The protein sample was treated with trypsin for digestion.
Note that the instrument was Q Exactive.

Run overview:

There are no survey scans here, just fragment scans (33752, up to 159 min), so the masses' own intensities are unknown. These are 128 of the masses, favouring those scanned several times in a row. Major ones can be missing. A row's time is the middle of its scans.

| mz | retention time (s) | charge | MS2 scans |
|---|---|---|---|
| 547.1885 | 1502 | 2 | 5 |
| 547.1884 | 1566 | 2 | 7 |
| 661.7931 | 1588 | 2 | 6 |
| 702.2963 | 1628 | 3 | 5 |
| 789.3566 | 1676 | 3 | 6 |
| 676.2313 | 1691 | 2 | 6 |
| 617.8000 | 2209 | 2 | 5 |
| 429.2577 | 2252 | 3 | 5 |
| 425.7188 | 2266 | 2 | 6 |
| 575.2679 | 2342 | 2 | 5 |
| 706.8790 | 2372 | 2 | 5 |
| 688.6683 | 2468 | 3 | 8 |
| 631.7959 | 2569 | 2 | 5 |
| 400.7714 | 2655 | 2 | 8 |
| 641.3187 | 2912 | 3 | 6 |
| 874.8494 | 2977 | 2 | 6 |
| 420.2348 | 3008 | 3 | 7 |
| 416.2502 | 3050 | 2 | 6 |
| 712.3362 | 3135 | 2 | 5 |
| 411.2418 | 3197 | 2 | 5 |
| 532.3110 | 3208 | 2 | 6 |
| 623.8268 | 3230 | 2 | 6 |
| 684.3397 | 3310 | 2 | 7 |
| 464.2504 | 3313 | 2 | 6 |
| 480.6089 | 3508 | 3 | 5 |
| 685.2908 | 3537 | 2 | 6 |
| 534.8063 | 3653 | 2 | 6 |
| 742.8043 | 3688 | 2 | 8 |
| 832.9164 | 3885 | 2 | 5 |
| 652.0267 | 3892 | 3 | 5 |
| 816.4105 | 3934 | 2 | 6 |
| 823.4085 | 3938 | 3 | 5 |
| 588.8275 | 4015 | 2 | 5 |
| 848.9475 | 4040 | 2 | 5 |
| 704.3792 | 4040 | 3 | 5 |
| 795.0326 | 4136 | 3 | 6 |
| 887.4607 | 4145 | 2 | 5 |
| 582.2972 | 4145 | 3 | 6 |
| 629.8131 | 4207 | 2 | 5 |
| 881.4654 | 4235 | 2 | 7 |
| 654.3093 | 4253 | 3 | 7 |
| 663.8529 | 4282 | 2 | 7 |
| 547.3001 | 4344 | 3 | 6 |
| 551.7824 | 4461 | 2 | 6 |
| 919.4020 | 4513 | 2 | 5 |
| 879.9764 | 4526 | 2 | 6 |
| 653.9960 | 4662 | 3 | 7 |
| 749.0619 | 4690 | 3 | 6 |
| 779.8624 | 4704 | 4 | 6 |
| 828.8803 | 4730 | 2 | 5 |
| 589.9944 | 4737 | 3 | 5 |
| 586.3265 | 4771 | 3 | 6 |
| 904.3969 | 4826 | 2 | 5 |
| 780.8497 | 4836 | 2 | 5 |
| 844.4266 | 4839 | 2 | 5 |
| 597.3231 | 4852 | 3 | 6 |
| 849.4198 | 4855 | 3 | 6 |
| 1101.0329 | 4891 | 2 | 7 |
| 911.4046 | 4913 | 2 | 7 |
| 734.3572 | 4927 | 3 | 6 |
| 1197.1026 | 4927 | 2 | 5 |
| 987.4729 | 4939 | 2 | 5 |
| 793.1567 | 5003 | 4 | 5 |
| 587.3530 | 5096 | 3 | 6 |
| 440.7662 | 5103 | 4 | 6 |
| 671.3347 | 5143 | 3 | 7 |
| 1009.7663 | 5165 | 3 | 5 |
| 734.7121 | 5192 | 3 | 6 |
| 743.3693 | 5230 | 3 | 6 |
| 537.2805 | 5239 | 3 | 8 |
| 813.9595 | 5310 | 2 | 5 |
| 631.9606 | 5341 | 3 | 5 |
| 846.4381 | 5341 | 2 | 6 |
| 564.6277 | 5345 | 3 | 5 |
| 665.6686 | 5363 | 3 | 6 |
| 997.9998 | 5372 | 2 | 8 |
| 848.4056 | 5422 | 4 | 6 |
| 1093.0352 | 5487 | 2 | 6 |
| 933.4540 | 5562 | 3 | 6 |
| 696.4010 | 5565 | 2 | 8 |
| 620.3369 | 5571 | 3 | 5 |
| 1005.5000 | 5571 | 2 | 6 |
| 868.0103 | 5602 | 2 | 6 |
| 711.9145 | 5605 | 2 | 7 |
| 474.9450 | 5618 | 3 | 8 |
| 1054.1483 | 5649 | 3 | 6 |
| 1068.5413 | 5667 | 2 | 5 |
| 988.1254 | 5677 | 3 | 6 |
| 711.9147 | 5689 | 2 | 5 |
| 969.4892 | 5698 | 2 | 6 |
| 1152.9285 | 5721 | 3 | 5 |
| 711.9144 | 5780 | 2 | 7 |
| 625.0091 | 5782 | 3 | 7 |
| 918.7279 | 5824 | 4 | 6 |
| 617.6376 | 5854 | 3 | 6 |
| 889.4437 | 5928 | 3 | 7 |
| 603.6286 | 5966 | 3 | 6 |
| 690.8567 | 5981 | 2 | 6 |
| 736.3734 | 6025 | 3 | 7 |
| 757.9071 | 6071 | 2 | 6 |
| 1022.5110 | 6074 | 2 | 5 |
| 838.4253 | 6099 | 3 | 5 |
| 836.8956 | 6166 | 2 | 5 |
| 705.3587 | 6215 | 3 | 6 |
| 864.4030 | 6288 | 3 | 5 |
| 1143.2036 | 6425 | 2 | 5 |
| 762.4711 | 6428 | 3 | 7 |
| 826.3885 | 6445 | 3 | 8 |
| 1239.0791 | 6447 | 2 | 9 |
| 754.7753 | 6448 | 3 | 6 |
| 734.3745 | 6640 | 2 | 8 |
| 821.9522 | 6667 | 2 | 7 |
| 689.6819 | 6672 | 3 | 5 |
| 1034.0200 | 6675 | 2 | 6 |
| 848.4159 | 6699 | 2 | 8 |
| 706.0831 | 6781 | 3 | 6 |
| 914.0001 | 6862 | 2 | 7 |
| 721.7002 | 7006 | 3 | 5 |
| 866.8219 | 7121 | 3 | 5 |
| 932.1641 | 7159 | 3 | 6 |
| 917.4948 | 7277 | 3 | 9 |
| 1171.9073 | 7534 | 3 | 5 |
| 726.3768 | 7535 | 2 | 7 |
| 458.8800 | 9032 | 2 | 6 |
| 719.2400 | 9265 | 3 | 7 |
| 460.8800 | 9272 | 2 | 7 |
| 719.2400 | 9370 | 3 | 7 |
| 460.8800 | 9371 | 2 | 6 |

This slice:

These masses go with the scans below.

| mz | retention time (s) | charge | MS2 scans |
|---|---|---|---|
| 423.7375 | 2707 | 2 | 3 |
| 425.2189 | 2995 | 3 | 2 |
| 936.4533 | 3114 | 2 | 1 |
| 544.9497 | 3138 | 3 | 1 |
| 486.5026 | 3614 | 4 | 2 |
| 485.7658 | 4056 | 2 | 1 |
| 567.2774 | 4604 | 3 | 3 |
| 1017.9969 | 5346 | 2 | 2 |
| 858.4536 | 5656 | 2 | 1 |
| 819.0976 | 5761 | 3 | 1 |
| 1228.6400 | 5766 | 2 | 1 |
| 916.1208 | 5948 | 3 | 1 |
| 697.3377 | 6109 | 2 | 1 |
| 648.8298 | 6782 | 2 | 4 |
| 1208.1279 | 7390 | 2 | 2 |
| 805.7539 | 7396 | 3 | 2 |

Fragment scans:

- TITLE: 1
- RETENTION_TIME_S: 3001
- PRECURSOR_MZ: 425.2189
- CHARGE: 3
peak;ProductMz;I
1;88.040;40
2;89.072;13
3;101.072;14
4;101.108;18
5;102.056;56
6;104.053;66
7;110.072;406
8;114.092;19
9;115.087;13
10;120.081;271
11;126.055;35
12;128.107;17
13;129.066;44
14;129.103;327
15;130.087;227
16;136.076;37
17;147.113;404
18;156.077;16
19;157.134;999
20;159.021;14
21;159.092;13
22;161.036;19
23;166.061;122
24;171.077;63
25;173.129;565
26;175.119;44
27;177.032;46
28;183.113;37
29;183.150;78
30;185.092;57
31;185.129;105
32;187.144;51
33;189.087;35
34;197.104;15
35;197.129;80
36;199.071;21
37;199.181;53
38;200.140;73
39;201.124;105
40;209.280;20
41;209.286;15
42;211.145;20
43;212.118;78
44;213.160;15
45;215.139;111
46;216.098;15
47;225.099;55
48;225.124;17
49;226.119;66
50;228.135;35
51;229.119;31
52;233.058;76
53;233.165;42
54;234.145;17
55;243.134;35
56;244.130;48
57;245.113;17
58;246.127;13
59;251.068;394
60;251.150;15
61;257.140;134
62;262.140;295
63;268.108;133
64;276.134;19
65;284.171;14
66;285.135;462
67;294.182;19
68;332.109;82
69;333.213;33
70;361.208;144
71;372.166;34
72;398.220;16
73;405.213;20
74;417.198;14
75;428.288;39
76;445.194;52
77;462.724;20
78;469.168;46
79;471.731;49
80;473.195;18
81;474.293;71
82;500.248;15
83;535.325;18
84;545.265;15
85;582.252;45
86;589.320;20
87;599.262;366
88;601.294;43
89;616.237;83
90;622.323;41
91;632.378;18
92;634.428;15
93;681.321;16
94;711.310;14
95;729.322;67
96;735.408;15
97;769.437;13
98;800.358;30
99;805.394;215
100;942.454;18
Fragment annotation:
imm D: 88.040
imm K: 101.108
imm E: 102.056
imm H: 110.072
imm F: 120.081
y1-H2O: 129.103
y1-NH3: 130.087
y1: 147.113
a2: 157.134
b2: 185.129
y2-H2O: 244.130
y2-NH3: 245.113
y2: 262.140
internal SED: 332.109
y3: 361.208
internal FHS: 372.166
internal IFH: 398.220
internal SEDI: 445.194
y8-H2O++: 462.724
internal HSED: 469.168
y8++: 471.731
y4: 474.293
y9++: 545.265
y5: 589.320
b7: 800.358
y7: 805.394
y8: 942.454
Peptide call: AIFHSEDIVDK (confident)

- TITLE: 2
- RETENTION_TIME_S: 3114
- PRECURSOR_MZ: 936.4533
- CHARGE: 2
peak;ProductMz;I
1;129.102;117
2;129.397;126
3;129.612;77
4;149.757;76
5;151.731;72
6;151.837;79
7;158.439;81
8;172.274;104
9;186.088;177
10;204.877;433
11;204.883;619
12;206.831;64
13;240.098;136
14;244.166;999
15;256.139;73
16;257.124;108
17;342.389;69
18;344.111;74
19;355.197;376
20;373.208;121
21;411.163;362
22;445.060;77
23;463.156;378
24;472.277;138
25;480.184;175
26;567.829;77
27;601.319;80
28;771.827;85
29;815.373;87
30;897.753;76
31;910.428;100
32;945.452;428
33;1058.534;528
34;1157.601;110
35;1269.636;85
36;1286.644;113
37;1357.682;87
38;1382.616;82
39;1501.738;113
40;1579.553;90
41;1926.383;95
Fragment annotation:
y1-H2O: 129.102
b2: 186.088
b3-NH3: 240.098
y2: 244.166
b3: 257.124
y3-H2O: 355.197
y3: 373.208
b5-NH3: 411.163
y4: 472.277
y5: 601.319
b10-NH3: 910.428
y8: 945.452
y9: 1058.534
y10: 1157.601
y11: 1286.644
y12: 1357.682
b14-H2O: 1382.616
y14: 1501.738
Peptide call: QGANGSAEVLNETEVEPK (confident)

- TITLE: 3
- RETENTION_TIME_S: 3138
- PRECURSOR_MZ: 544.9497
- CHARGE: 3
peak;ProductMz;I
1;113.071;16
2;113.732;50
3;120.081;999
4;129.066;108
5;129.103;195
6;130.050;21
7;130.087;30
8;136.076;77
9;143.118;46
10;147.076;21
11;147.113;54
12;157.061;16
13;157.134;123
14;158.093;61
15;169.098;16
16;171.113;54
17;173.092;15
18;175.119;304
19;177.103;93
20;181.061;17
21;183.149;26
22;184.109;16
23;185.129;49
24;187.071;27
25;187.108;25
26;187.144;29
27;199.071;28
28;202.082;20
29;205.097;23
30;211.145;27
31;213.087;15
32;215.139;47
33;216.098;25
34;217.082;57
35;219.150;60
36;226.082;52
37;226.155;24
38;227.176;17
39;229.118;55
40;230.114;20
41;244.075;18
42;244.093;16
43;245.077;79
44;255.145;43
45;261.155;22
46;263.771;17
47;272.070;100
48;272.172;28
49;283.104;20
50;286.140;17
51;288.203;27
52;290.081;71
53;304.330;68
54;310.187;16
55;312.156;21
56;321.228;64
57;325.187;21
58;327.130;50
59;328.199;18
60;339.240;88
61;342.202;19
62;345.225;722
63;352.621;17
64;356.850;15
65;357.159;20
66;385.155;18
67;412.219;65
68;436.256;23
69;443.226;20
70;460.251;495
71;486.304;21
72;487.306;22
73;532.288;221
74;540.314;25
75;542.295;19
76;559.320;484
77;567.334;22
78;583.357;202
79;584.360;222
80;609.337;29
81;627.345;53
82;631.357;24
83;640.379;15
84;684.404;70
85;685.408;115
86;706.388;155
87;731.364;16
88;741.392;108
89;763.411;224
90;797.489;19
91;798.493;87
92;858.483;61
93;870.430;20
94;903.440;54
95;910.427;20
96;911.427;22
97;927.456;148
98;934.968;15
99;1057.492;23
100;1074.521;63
Fragment annotation:
imm F: 120.081
internal GL-CO: 143.118
y1-NH3: 158.093
internal GL: 171.113
y1: 175.119
internal GF-CO: 177.103
internal PI-CO: 183.149
internal EG: 187.071
internal NS: 202.082
internal GF: 205.097
internal PI: 211.145
internal NE-CO: 216.098
internal NE-H2O: 226.082
b2: 226.155
internal NE: 244.093
internal DGL: 286.140
y2: 288.203
b3-H2O: 321.228
internal PIN: 325.187
y3-NH3: 328.199
b3: 339.240
y3: 345.225
internal PINS: 412.219
b4-NH3: 436.256
y4-NH3: 443.226
y4: 460.251
b5: 540.314
y5-NH3: 542.295
y5: 559.320
b6-H2O: 609.337
b6: 627.345
y6: 706.388
b7: 741.392
y7: 763.411
b8: 870.430
b9-NH3: 910.427
b9-NH3 isotope: 911.427
b9: 927.456
b10-NH3: 1057.492
b10: 1074.521
Peptide call: KPINSSNEGFVDGLR (confident)

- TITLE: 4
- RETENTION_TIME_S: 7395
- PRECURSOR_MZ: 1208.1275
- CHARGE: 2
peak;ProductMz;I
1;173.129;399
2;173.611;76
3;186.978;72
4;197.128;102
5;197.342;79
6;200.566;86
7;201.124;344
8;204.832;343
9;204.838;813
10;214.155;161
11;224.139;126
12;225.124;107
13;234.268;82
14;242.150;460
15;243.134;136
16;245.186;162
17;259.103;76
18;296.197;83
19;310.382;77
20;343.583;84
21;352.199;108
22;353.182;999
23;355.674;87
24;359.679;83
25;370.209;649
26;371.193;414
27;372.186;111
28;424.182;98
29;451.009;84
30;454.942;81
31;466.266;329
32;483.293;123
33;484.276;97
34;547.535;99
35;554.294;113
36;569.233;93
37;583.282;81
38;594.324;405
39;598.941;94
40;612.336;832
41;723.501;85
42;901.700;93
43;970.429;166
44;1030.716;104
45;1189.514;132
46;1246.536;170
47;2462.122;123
Fragment annotation:
internal LS-CO: 173.129
internal LS: 201.124
a2: 214.155
b2-H2O: 224.139
b2-NH3: 225.124
b2: 242.150
internal LE: 243.134
y2: 245.186
internal SNG: 259.103
b3-H2O: 352.199
b3-NH3: 353.182
b3: 370.209
internal QLE: 371.193
internal LSNG: 372.186
b4-NH3: 466.266
b4: 483.293
internal LQLE: 484.276
b5-H2O: 594.324
b5: 612.336
Peptide call: QLQLEPDGTGLSC[Carbamidomethyl]SLSNGLLSLL (possible)

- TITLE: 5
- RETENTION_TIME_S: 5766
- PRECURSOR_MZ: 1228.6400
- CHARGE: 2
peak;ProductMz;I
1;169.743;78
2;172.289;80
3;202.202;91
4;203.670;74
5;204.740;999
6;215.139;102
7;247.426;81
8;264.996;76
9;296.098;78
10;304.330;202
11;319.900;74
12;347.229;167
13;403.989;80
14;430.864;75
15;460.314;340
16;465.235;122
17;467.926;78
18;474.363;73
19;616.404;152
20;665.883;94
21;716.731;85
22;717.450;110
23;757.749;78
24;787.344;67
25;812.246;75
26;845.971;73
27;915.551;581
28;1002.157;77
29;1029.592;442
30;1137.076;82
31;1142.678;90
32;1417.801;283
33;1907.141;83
Fragment annotation:
internal IT: 215.139
y3: 347.229
y4: 460.314
b4: 465.235
y6: 616.404
y7: 717.450
y9: 915.551
y10: 1029.592
y11: 1142.678
y13: 1417.801
Peptide call: YSITSGDSGGIFQINPTTGVLSLK at M+1 (probable)

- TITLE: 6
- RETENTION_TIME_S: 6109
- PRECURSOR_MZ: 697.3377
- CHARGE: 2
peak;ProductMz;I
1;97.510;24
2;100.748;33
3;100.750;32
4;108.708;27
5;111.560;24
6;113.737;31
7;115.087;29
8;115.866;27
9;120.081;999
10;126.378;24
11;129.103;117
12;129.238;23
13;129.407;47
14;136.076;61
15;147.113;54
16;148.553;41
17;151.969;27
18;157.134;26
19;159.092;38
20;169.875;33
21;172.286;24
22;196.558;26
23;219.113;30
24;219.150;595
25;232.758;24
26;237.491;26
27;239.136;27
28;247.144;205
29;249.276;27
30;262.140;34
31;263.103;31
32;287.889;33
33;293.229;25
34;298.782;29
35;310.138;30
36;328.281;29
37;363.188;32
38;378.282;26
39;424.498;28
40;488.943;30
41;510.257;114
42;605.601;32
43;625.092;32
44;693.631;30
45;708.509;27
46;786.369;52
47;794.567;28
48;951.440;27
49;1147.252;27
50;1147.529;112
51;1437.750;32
Fragment annotation:
imm F: 120.081
y1-H2O: 129.103
y1: 147.113
a2: 219.150
b2: 247.144
y2: 262.140
internal FD: 263.103
y3: 363.188
y4: 510.257
y6: 786.369
y9: 1147.529
Peptide call: FVFDVFEFTDK (confident)

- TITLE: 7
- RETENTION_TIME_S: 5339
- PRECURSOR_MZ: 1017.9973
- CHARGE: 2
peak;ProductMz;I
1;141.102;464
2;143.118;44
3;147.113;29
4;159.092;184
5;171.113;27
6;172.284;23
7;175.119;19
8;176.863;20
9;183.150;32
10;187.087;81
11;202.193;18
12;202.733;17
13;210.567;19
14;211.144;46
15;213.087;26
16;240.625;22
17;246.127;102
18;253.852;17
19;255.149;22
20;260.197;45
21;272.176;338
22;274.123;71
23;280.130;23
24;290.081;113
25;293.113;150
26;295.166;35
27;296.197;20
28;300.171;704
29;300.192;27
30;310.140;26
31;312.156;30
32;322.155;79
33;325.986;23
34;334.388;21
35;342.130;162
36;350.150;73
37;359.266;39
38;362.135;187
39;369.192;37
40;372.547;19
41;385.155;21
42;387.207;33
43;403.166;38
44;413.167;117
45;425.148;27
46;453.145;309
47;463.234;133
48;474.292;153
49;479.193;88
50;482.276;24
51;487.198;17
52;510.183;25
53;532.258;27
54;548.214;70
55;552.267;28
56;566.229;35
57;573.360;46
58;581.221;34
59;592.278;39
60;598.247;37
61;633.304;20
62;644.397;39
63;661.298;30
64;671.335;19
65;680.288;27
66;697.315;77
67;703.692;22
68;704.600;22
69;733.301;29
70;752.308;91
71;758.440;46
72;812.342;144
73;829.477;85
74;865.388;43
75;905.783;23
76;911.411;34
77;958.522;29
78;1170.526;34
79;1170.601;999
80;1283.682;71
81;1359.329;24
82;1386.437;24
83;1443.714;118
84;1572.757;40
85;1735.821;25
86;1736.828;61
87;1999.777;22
Fragment annotation:
internal AV-CO: 143.118
y1: 147.113
imm W: 159.092
internal AV: 171.113
internal IP-CO: 183.150
internal IP: 211.144
internal PD: 213.087
internal C[Carbamidomethyl]I-CO: 246.127
y2: 260.197
a2: 272.176
internal C[Carbamidomethyl]I: 274.123
internal EC[Carbamidomethyl]: 290.081
internal YE: 293.113
b2: 300.171
internal WY-CO: 322.155
internal PDE: 342.130
internal WY: 350.150
y3: 359.266
internal EC[Carbamidomethyl]I-H2O: 385.155
internal EC[Carbamidomethyl]I: 403.166
internal PDEA: 413.167
internal YEC[Carbamidomethyl]: 453.145
b3: 463.234
y4: 474.292
internal WYE: 479.193
internal YEC[Carbamidomethyl]I: 566.229
y5: 573.360
b4: 592.278
internal PDEANA: 598.247
y6: 644.397
b5: 752.308
y7: 758.440
y8: 829.477
b6: 865.388
y9: 958.522
y11: 1170.601
y12: 1283.682
y13: 1443.714
y14: 1572.757
y15: 1735.821
Peptide call: IWYEC[Carbamidomethyl]IPDEANAVDVLK (confident)

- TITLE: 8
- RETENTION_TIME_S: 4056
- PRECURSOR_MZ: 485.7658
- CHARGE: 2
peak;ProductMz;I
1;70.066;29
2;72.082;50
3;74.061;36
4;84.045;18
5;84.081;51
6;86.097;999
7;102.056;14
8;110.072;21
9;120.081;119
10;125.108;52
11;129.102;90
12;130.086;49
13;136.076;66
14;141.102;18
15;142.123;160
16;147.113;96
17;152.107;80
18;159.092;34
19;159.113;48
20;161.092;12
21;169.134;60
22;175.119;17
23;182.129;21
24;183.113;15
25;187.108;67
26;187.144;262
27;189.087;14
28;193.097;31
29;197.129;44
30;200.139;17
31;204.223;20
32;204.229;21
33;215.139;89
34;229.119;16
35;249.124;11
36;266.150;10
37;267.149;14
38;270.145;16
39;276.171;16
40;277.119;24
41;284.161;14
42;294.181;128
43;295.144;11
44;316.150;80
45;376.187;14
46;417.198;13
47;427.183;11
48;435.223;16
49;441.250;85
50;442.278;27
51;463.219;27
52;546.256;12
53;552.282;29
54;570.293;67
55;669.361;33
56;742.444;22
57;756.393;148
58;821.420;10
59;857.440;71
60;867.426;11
Fragment annotation:
imm V: 72.082
imm T: 74.061
imm E-H2O: 84.045
imm K-NH3: 84.081
imm L/I: 86.097
imm E: 102.056
imm F: 120.081
y1-H2O: 129.102
y1-NH3: 130.086
y1: 147.113
internal SV-CO: 159.113
internal TS-CO: 161.092
internal SV: 187.108
a2: 187.144
internal TS: 189.087
b2-H2O: 197.129
b2: 215.139
internal VE: 229.119
internal EF-CO: 249.124
internal FF-CO: 267.149
y2-H2O: 276.171
internal EF: 277.119
b3-H2O: 284.161
y2: 294.181
internal FF: 295.144
internal SVE: 316.150
internal VEF: 376.187
internal TSVE: 417.198
y3: 441.250
internal SVEF: 463.219
y4-H2O: 552.282
y4: 570.293
y5: 669.361
y6: 756.393
y7: 857.440
Peptide call: LTSVEFFK (confident)

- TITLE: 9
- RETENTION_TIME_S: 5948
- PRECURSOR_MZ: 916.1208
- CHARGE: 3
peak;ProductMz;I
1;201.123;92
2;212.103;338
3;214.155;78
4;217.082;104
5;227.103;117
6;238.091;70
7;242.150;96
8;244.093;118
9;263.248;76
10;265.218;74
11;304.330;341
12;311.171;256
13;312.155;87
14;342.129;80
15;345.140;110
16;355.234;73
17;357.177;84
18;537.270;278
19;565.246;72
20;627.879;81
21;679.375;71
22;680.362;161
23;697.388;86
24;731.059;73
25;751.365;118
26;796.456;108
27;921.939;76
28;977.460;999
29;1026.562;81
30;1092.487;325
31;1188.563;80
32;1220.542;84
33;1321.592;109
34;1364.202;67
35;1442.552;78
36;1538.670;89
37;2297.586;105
Fragment annotation:
internal LS: 201.123
a2: 214.155
internal SE: 217.082
internal PE: 227.103
b2: 242.150
internal DQ: 244.093
internal DPE: 342.129
internal TQD: 345.140
b3: 355.234
internal IDQ: 357.177
y5: 537.270
b6-H2O: 679.375
b6-NH3: 680.362
b6: 697.388
y7: 751.365
b7: 796.456
y9: 977.460
y10: 1092.487
y11: 1220.542
y12: 1321.592
Peptide call: QLIDQVVQTALSETQDPEDVSCTVK (probable)

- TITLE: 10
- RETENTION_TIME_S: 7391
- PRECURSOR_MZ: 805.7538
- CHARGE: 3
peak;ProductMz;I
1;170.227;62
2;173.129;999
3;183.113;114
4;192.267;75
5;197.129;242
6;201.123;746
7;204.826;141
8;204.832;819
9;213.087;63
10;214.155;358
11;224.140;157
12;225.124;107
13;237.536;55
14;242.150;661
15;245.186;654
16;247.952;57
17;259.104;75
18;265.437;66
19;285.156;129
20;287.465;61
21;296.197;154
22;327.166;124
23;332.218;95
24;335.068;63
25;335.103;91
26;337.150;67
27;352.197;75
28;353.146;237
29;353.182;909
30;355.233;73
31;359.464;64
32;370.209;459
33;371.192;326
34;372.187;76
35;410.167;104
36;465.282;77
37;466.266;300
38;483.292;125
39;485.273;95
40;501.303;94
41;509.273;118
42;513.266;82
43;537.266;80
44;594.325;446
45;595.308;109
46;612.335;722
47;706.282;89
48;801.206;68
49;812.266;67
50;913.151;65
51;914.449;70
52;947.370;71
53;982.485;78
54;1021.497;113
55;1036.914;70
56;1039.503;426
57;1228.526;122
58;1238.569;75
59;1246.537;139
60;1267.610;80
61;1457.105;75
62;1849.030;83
Fragment annotation:
internal LS-CO: 173.129
internal LS-H2O: 183.113
internal LS: 201.123
internal PD: 213.087
a2: 214.155
b2-H2O: 224.140
b2-NH3: 225.124
b2: 242.150
y2: 245.186
internal SNG: 259.104
internal NGL: 285.156
y3: 332.218
internal SC[Carbamidomethyl]S: 335.103
b3-H2O: 352.197
b3-NH3: 353.182
internal LQL: 355.233
b3: 370.209
internal QLE: 371.192
internal LSNG: 372.187
b4-H2O: 465.282
b4-NH3: 466.266
b4: 483.292
b5-H2O: 594.325
b5-NH3: 595.308
b5: 612.335
b9: 982.485
b10-H2O: 1021.497
b10: 1039.503
Peptide call: QLQLEPDGTGLSC[Carbamidomethyl]SLSNGLLSLL (probable)

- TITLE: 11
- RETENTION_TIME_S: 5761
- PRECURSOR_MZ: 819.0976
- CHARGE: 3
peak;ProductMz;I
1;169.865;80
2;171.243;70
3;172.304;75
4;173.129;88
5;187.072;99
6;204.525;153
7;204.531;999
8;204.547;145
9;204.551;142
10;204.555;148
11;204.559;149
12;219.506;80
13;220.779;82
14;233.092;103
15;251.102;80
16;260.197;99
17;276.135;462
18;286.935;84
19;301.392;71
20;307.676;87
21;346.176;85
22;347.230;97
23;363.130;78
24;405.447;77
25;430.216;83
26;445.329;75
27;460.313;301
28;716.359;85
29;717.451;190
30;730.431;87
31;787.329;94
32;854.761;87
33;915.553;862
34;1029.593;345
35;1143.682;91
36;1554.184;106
Fragment annotation:
b2-H2O: 233.092
b2: 251.102
y2: 260.197
b3-H2O: 346.176
y3: 347.230
y4: 460.313
y7: 717.451
y9: 915.553
y10: 1029.593
Peptide call: YSITSGDSGGIFQINPTTGVLSLK (probable)

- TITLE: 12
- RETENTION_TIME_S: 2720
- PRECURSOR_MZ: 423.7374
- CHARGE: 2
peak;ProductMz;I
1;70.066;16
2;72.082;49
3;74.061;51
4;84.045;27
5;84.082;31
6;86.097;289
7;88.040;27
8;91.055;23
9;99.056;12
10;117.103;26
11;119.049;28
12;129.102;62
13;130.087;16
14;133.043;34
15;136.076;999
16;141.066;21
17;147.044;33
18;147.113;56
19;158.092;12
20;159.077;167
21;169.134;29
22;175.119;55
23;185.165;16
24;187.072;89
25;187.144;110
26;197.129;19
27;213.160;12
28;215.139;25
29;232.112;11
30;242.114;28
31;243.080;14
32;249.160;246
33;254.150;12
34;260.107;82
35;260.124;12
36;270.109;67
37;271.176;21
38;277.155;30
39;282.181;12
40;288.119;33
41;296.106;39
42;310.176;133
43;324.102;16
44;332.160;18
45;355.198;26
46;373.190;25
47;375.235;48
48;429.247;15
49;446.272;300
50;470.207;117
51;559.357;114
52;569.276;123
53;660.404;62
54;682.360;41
Fragment annotation:
imm T: 74.061
imm L/I: 86.097
a1: 88.040
y1-NH3: 158.092
a2: 159.077
y1: 175.119
b2: 187.072
a3: 260.124
b3-H2O: 270.109
y2-NH3: 271.176
b3: 288.119
y3: 375.235
y4-NH3: 429.247
y4: 446.272
y5: 559.357
y6: 660.404
Peptide call: DATIASLR (probable)

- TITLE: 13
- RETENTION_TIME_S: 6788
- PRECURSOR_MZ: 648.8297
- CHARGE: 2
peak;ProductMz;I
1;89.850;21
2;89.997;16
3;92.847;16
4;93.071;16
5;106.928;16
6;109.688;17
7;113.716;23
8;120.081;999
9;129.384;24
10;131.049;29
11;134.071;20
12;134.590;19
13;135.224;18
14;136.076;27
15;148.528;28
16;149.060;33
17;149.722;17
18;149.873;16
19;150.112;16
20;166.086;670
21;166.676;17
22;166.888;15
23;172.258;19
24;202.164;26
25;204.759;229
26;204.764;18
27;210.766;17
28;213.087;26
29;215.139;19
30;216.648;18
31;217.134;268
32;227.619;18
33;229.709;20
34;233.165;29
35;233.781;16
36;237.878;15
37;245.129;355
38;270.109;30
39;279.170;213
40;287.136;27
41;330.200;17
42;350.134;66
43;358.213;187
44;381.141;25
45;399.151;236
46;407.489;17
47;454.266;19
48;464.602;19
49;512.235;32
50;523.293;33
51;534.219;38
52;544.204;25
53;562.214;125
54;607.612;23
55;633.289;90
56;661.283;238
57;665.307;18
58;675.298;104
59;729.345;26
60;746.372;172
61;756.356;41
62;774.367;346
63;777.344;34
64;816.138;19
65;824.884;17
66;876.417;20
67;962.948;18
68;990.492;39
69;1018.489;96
Fragment annotation:
imm F: 120.081
imm Y: 136.076
y1: 166.086
internal PD: 213.087
internal PF-CO: 217.134
internal PF: 245.129
internal PDG: 270.109
y2: 279.170
internal GEY: 350.134
internal PFL: 358.213
internal PDGE: 399.151
b5: 512.235
y4: 523.293
internal PDGEY: 562.214
internal PDGEYV: 661.283
b6: 675.298
a7: 746.372
b7-H2O: 756.356
b7: 774.367
a9: 990.492
b9: 1018.489
Peptide call: LPDGEYVPFLF (confident)

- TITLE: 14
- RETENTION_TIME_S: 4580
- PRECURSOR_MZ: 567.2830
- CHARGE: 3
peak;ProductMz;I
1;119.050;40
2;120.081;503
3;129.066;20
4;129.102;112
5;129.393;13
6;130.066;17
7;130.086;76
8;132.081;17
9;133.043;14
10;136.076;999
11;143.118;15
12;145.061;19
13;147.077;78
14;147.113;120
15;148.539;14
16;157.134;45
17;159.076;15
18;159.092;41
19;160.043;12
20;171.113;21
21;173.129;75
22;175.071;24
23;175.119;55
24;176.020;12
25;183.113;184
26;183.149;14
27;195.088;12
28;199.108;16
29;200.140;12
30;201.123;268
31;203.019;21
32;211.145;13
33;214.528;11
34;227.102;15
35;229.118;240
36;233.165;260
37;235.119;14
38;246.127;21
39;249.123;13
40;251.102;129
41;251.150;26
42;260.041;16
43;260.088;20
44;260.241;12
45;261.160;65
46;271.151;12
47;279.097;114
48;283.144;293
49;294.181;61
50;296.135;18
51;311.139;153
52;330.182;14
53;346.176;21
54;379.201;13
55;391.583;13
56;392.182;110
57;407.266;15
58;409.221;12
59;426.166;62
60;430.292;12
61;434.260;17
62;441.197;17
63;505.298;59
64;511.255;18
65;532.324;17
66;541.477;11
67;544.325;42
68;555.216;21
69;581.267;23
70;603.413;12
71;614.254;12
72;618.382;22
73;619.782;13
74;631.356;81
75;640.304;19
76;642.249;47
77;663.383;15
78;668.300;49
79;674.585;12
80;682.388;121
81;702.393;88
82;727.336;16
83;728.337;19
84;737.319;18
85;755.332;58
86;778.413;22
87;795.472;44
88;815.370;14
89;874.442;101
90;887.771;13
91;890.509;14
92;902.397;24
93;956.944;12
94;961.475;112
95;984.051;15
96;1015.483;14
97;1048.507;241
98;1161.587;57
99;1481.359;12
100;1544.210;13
Fragment annotation:
imm F: 120.081
y1-H2O: 129.102
y1-NH3: 130.086
imm Y: 136.076
internal SG: 145.061
internal SS-CO: 147.077
y1: 147.113
internal AS: 159.076
internal SS: 175.071
a2: 201.123
b2: 229.118
internal FI-CO: 233.165
internal DY-CO: 251.102
internal HI: 251.150
internal SGD: 260.088
internal FI: 261.160
internal DY: 279.097
internal YF-CO: 283.144
y2: 294.181
internal ASH: 296.135
internal YF: 311.139
b3: 392.182
y3: 407.266
internal ASHI: 409.221
internal DYF: 426.166
internal YFIS: 511.255
y4: 544.325
y5: 631.356
y6: 702.393
y8: 874.442
y9: 961.475
y10: 1048.507
y11: 1161.587
Peptide call: LDYFISSGDASHIFK (confident)

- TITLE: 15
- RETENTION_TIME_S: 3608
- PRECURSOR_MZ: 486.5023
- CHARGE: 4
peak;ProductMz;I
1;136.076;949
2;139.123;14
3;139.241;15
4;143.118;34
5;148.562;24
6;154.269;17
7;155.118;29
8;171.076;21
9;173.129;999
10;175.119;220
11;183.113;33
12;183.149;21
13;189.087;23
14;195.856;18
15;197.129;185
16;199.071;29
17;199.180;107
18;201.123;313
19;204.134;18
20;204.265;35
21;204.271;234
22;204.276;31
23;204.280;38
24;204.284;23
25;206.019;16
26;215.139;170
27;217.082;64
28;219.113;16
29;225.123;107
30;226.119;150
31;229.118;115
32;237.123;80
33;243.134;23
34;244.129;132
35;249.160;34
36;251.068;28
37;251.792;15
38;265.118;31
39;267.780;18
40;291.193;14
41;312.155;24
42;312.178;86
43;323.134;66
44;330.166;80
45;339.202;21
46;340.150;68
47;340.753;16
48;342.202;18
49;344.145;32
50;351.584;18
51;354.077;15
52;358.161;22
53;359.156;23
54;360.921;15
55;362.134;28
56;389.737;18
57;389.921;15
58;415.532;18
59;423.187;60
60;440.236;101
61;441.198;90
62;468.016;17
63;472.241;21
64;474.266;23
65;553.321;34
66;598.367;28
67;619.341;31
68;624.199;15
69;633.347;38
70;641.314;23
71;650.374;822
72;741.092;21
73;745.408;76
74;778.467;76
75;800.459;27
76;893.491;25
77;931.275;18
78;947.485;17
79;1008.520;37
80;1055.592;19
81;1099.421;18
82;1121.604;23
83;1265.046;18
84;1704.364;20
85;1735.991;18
Fragment annotation:
imm Y: 136.076
a2: 173.129
y1: 175.119
b2-H2O: 183.113
internal DT-CO: 189.087
internal DT-H2O: 199.071
b2: 201.123
internal EL-CO: 215.139
internal DT: 217.082
internal EL-H2O: 225.123
internal VE: 229.118
internal TY-CO: 237.123
internal EL: 243.134
internal DK: 244.129
internal TY: 265.118
b3-H2O: 312.155
y2: 312.178
b3: 330.166
internal PIQ: 339.202
internal ELD-H2O: 340.150
internal VEL: 342.202
internal LDD: 344.145
internal ELD: 358.161
internal DDK: 359.156
y6++: 389.737
y3: 440.236
internal LDDK: 472.241
y4: 553.321
y5-NH3: 633.347
b6-H2O: 641.314
y5: 650.374
y6: 778.467
y7: 893.491
y8: 1008.520
y9: 1121.604
Peptide call: TVELDTYLDDKPIQHR (confident)

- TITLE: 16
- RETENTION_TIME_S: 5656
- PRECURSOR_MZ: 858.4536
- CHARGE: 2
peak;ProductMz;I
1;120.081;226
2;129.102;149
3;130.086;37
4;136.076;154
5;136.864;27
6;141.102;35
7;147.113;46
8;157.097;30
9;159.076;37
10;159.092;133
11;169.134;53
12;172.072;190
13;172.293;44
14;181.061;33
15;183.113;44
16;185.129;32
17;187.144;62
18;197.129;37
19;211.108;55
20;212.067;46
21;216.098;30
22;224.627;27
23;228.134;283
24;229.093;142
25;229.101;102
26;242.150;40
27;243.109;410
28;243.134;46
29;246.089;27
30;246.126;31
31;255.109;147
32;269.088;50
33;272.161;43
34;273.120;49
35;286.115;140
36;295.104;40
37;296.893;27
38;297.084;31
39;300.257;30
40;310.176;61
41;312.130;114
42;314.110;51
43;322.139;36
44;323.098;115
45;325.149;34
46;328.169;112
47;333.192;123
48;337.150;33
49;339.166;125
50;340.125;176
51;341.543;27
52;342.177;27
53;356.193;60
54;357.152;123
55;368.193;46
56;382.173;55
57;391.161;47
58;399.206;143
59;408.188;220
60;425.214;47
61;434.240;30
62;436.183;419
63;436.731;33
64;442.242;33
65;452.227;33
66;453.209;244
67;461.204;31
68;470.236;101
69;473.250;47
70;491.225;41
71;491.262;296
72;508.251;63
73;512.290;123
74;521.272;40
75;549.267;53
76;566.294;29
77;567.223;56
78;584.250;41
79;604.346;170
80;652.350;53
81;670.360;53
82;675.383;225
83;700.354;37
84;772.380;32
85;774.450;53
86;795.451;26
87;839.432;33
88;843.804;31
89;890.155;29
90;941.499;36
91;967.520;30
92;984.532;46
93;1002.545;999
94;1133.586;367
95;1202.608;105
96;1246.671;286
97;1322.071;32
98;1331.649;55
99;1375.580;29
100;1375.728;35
Fragment annotation:
y1-H2O: 129.102
y1-NH3: 130.086
y1: 147.113
internal GT: 159.076
imm W: 159.092
internal AL: 185.129
b2-NH3: 211.108
b2: 228.134
internal NN: 229.093
internal MP: 229.101
internal GAL: 242.150
internal NGA: 243.109
internal LGT: 272.161
internal NNG: 286.115
b3-NH3: 325.149
internal PMV: 328.169
y2: 333.192
b3: 342.177
internal NGAL: 356.193
internal NNGA: 357.152
b4-NH3: 382.173
internal PMVA: 399.206
y3: 434.240
a5: 442.242
b5-H2O: 452.227
b5-NH3: 453.209
b5: 470.236
y4-H2O: 473.250
y4: 491.262
internal PMVAL: 512.290
b6-NH3: 566.294
y5: 604.346
y6: 675.383
y7: 774.450
y9-H2O: 984.532
y9: 1002.545
y10: 1133.586
y11: 1246.671
Peptide call: LNNGALMPMVALGTWK (confident)
Probably co-isolated: NGTIEFNEFLEIYK [z=2] - b2 172.072, b3 273.120, y2 310.176, y7 941.499, y9 1202.608, y10 1331.649

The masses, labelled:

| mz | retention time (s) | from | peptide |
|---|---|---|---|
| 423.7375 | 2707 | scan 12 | DATIASLR |
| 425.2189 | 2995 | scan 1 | AIFHSEDIVDK |
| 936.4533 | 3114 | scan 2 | QGANGSAEVLNETEVEPK |
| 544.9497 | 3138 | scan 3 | KPINSSNEGFVDGLR |
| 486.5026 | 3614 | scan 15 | TVELDTYLDDKPIQHR |
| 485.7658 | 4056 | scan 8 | LTSVEFFK |
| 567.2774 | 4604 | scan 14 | LDYFISSGDASHIFK |
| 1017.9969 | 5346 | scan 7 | IWYEC[Carbamidomethyl]IPDEANAVDVLK |
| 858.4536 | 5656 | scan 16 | LNNGALMPMVALGTWK |
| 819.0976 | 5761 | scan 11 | YSITSGDSGGIFQINPTTGVLSLK |
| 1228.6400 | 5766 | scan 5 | YSITSGDSGGIFQINPTTGVLSLK at M+1 |
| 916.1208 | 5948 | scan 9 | QLIDQVVQTALSETQDPEDVSCTVK |
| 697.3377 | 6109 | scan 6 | FVFDVFEFTDK |
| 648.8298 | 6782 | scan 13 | LPDGEYVPFLF |
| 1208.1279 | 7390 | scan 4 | QLQLEPDGTGLSC[Carbamidomethyl]SLSNGLLSLL (uncertain) |
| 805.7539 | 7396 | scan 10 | QLQLEPDGTGLSC[Carbamidomethyl]SLSNGLLSLL |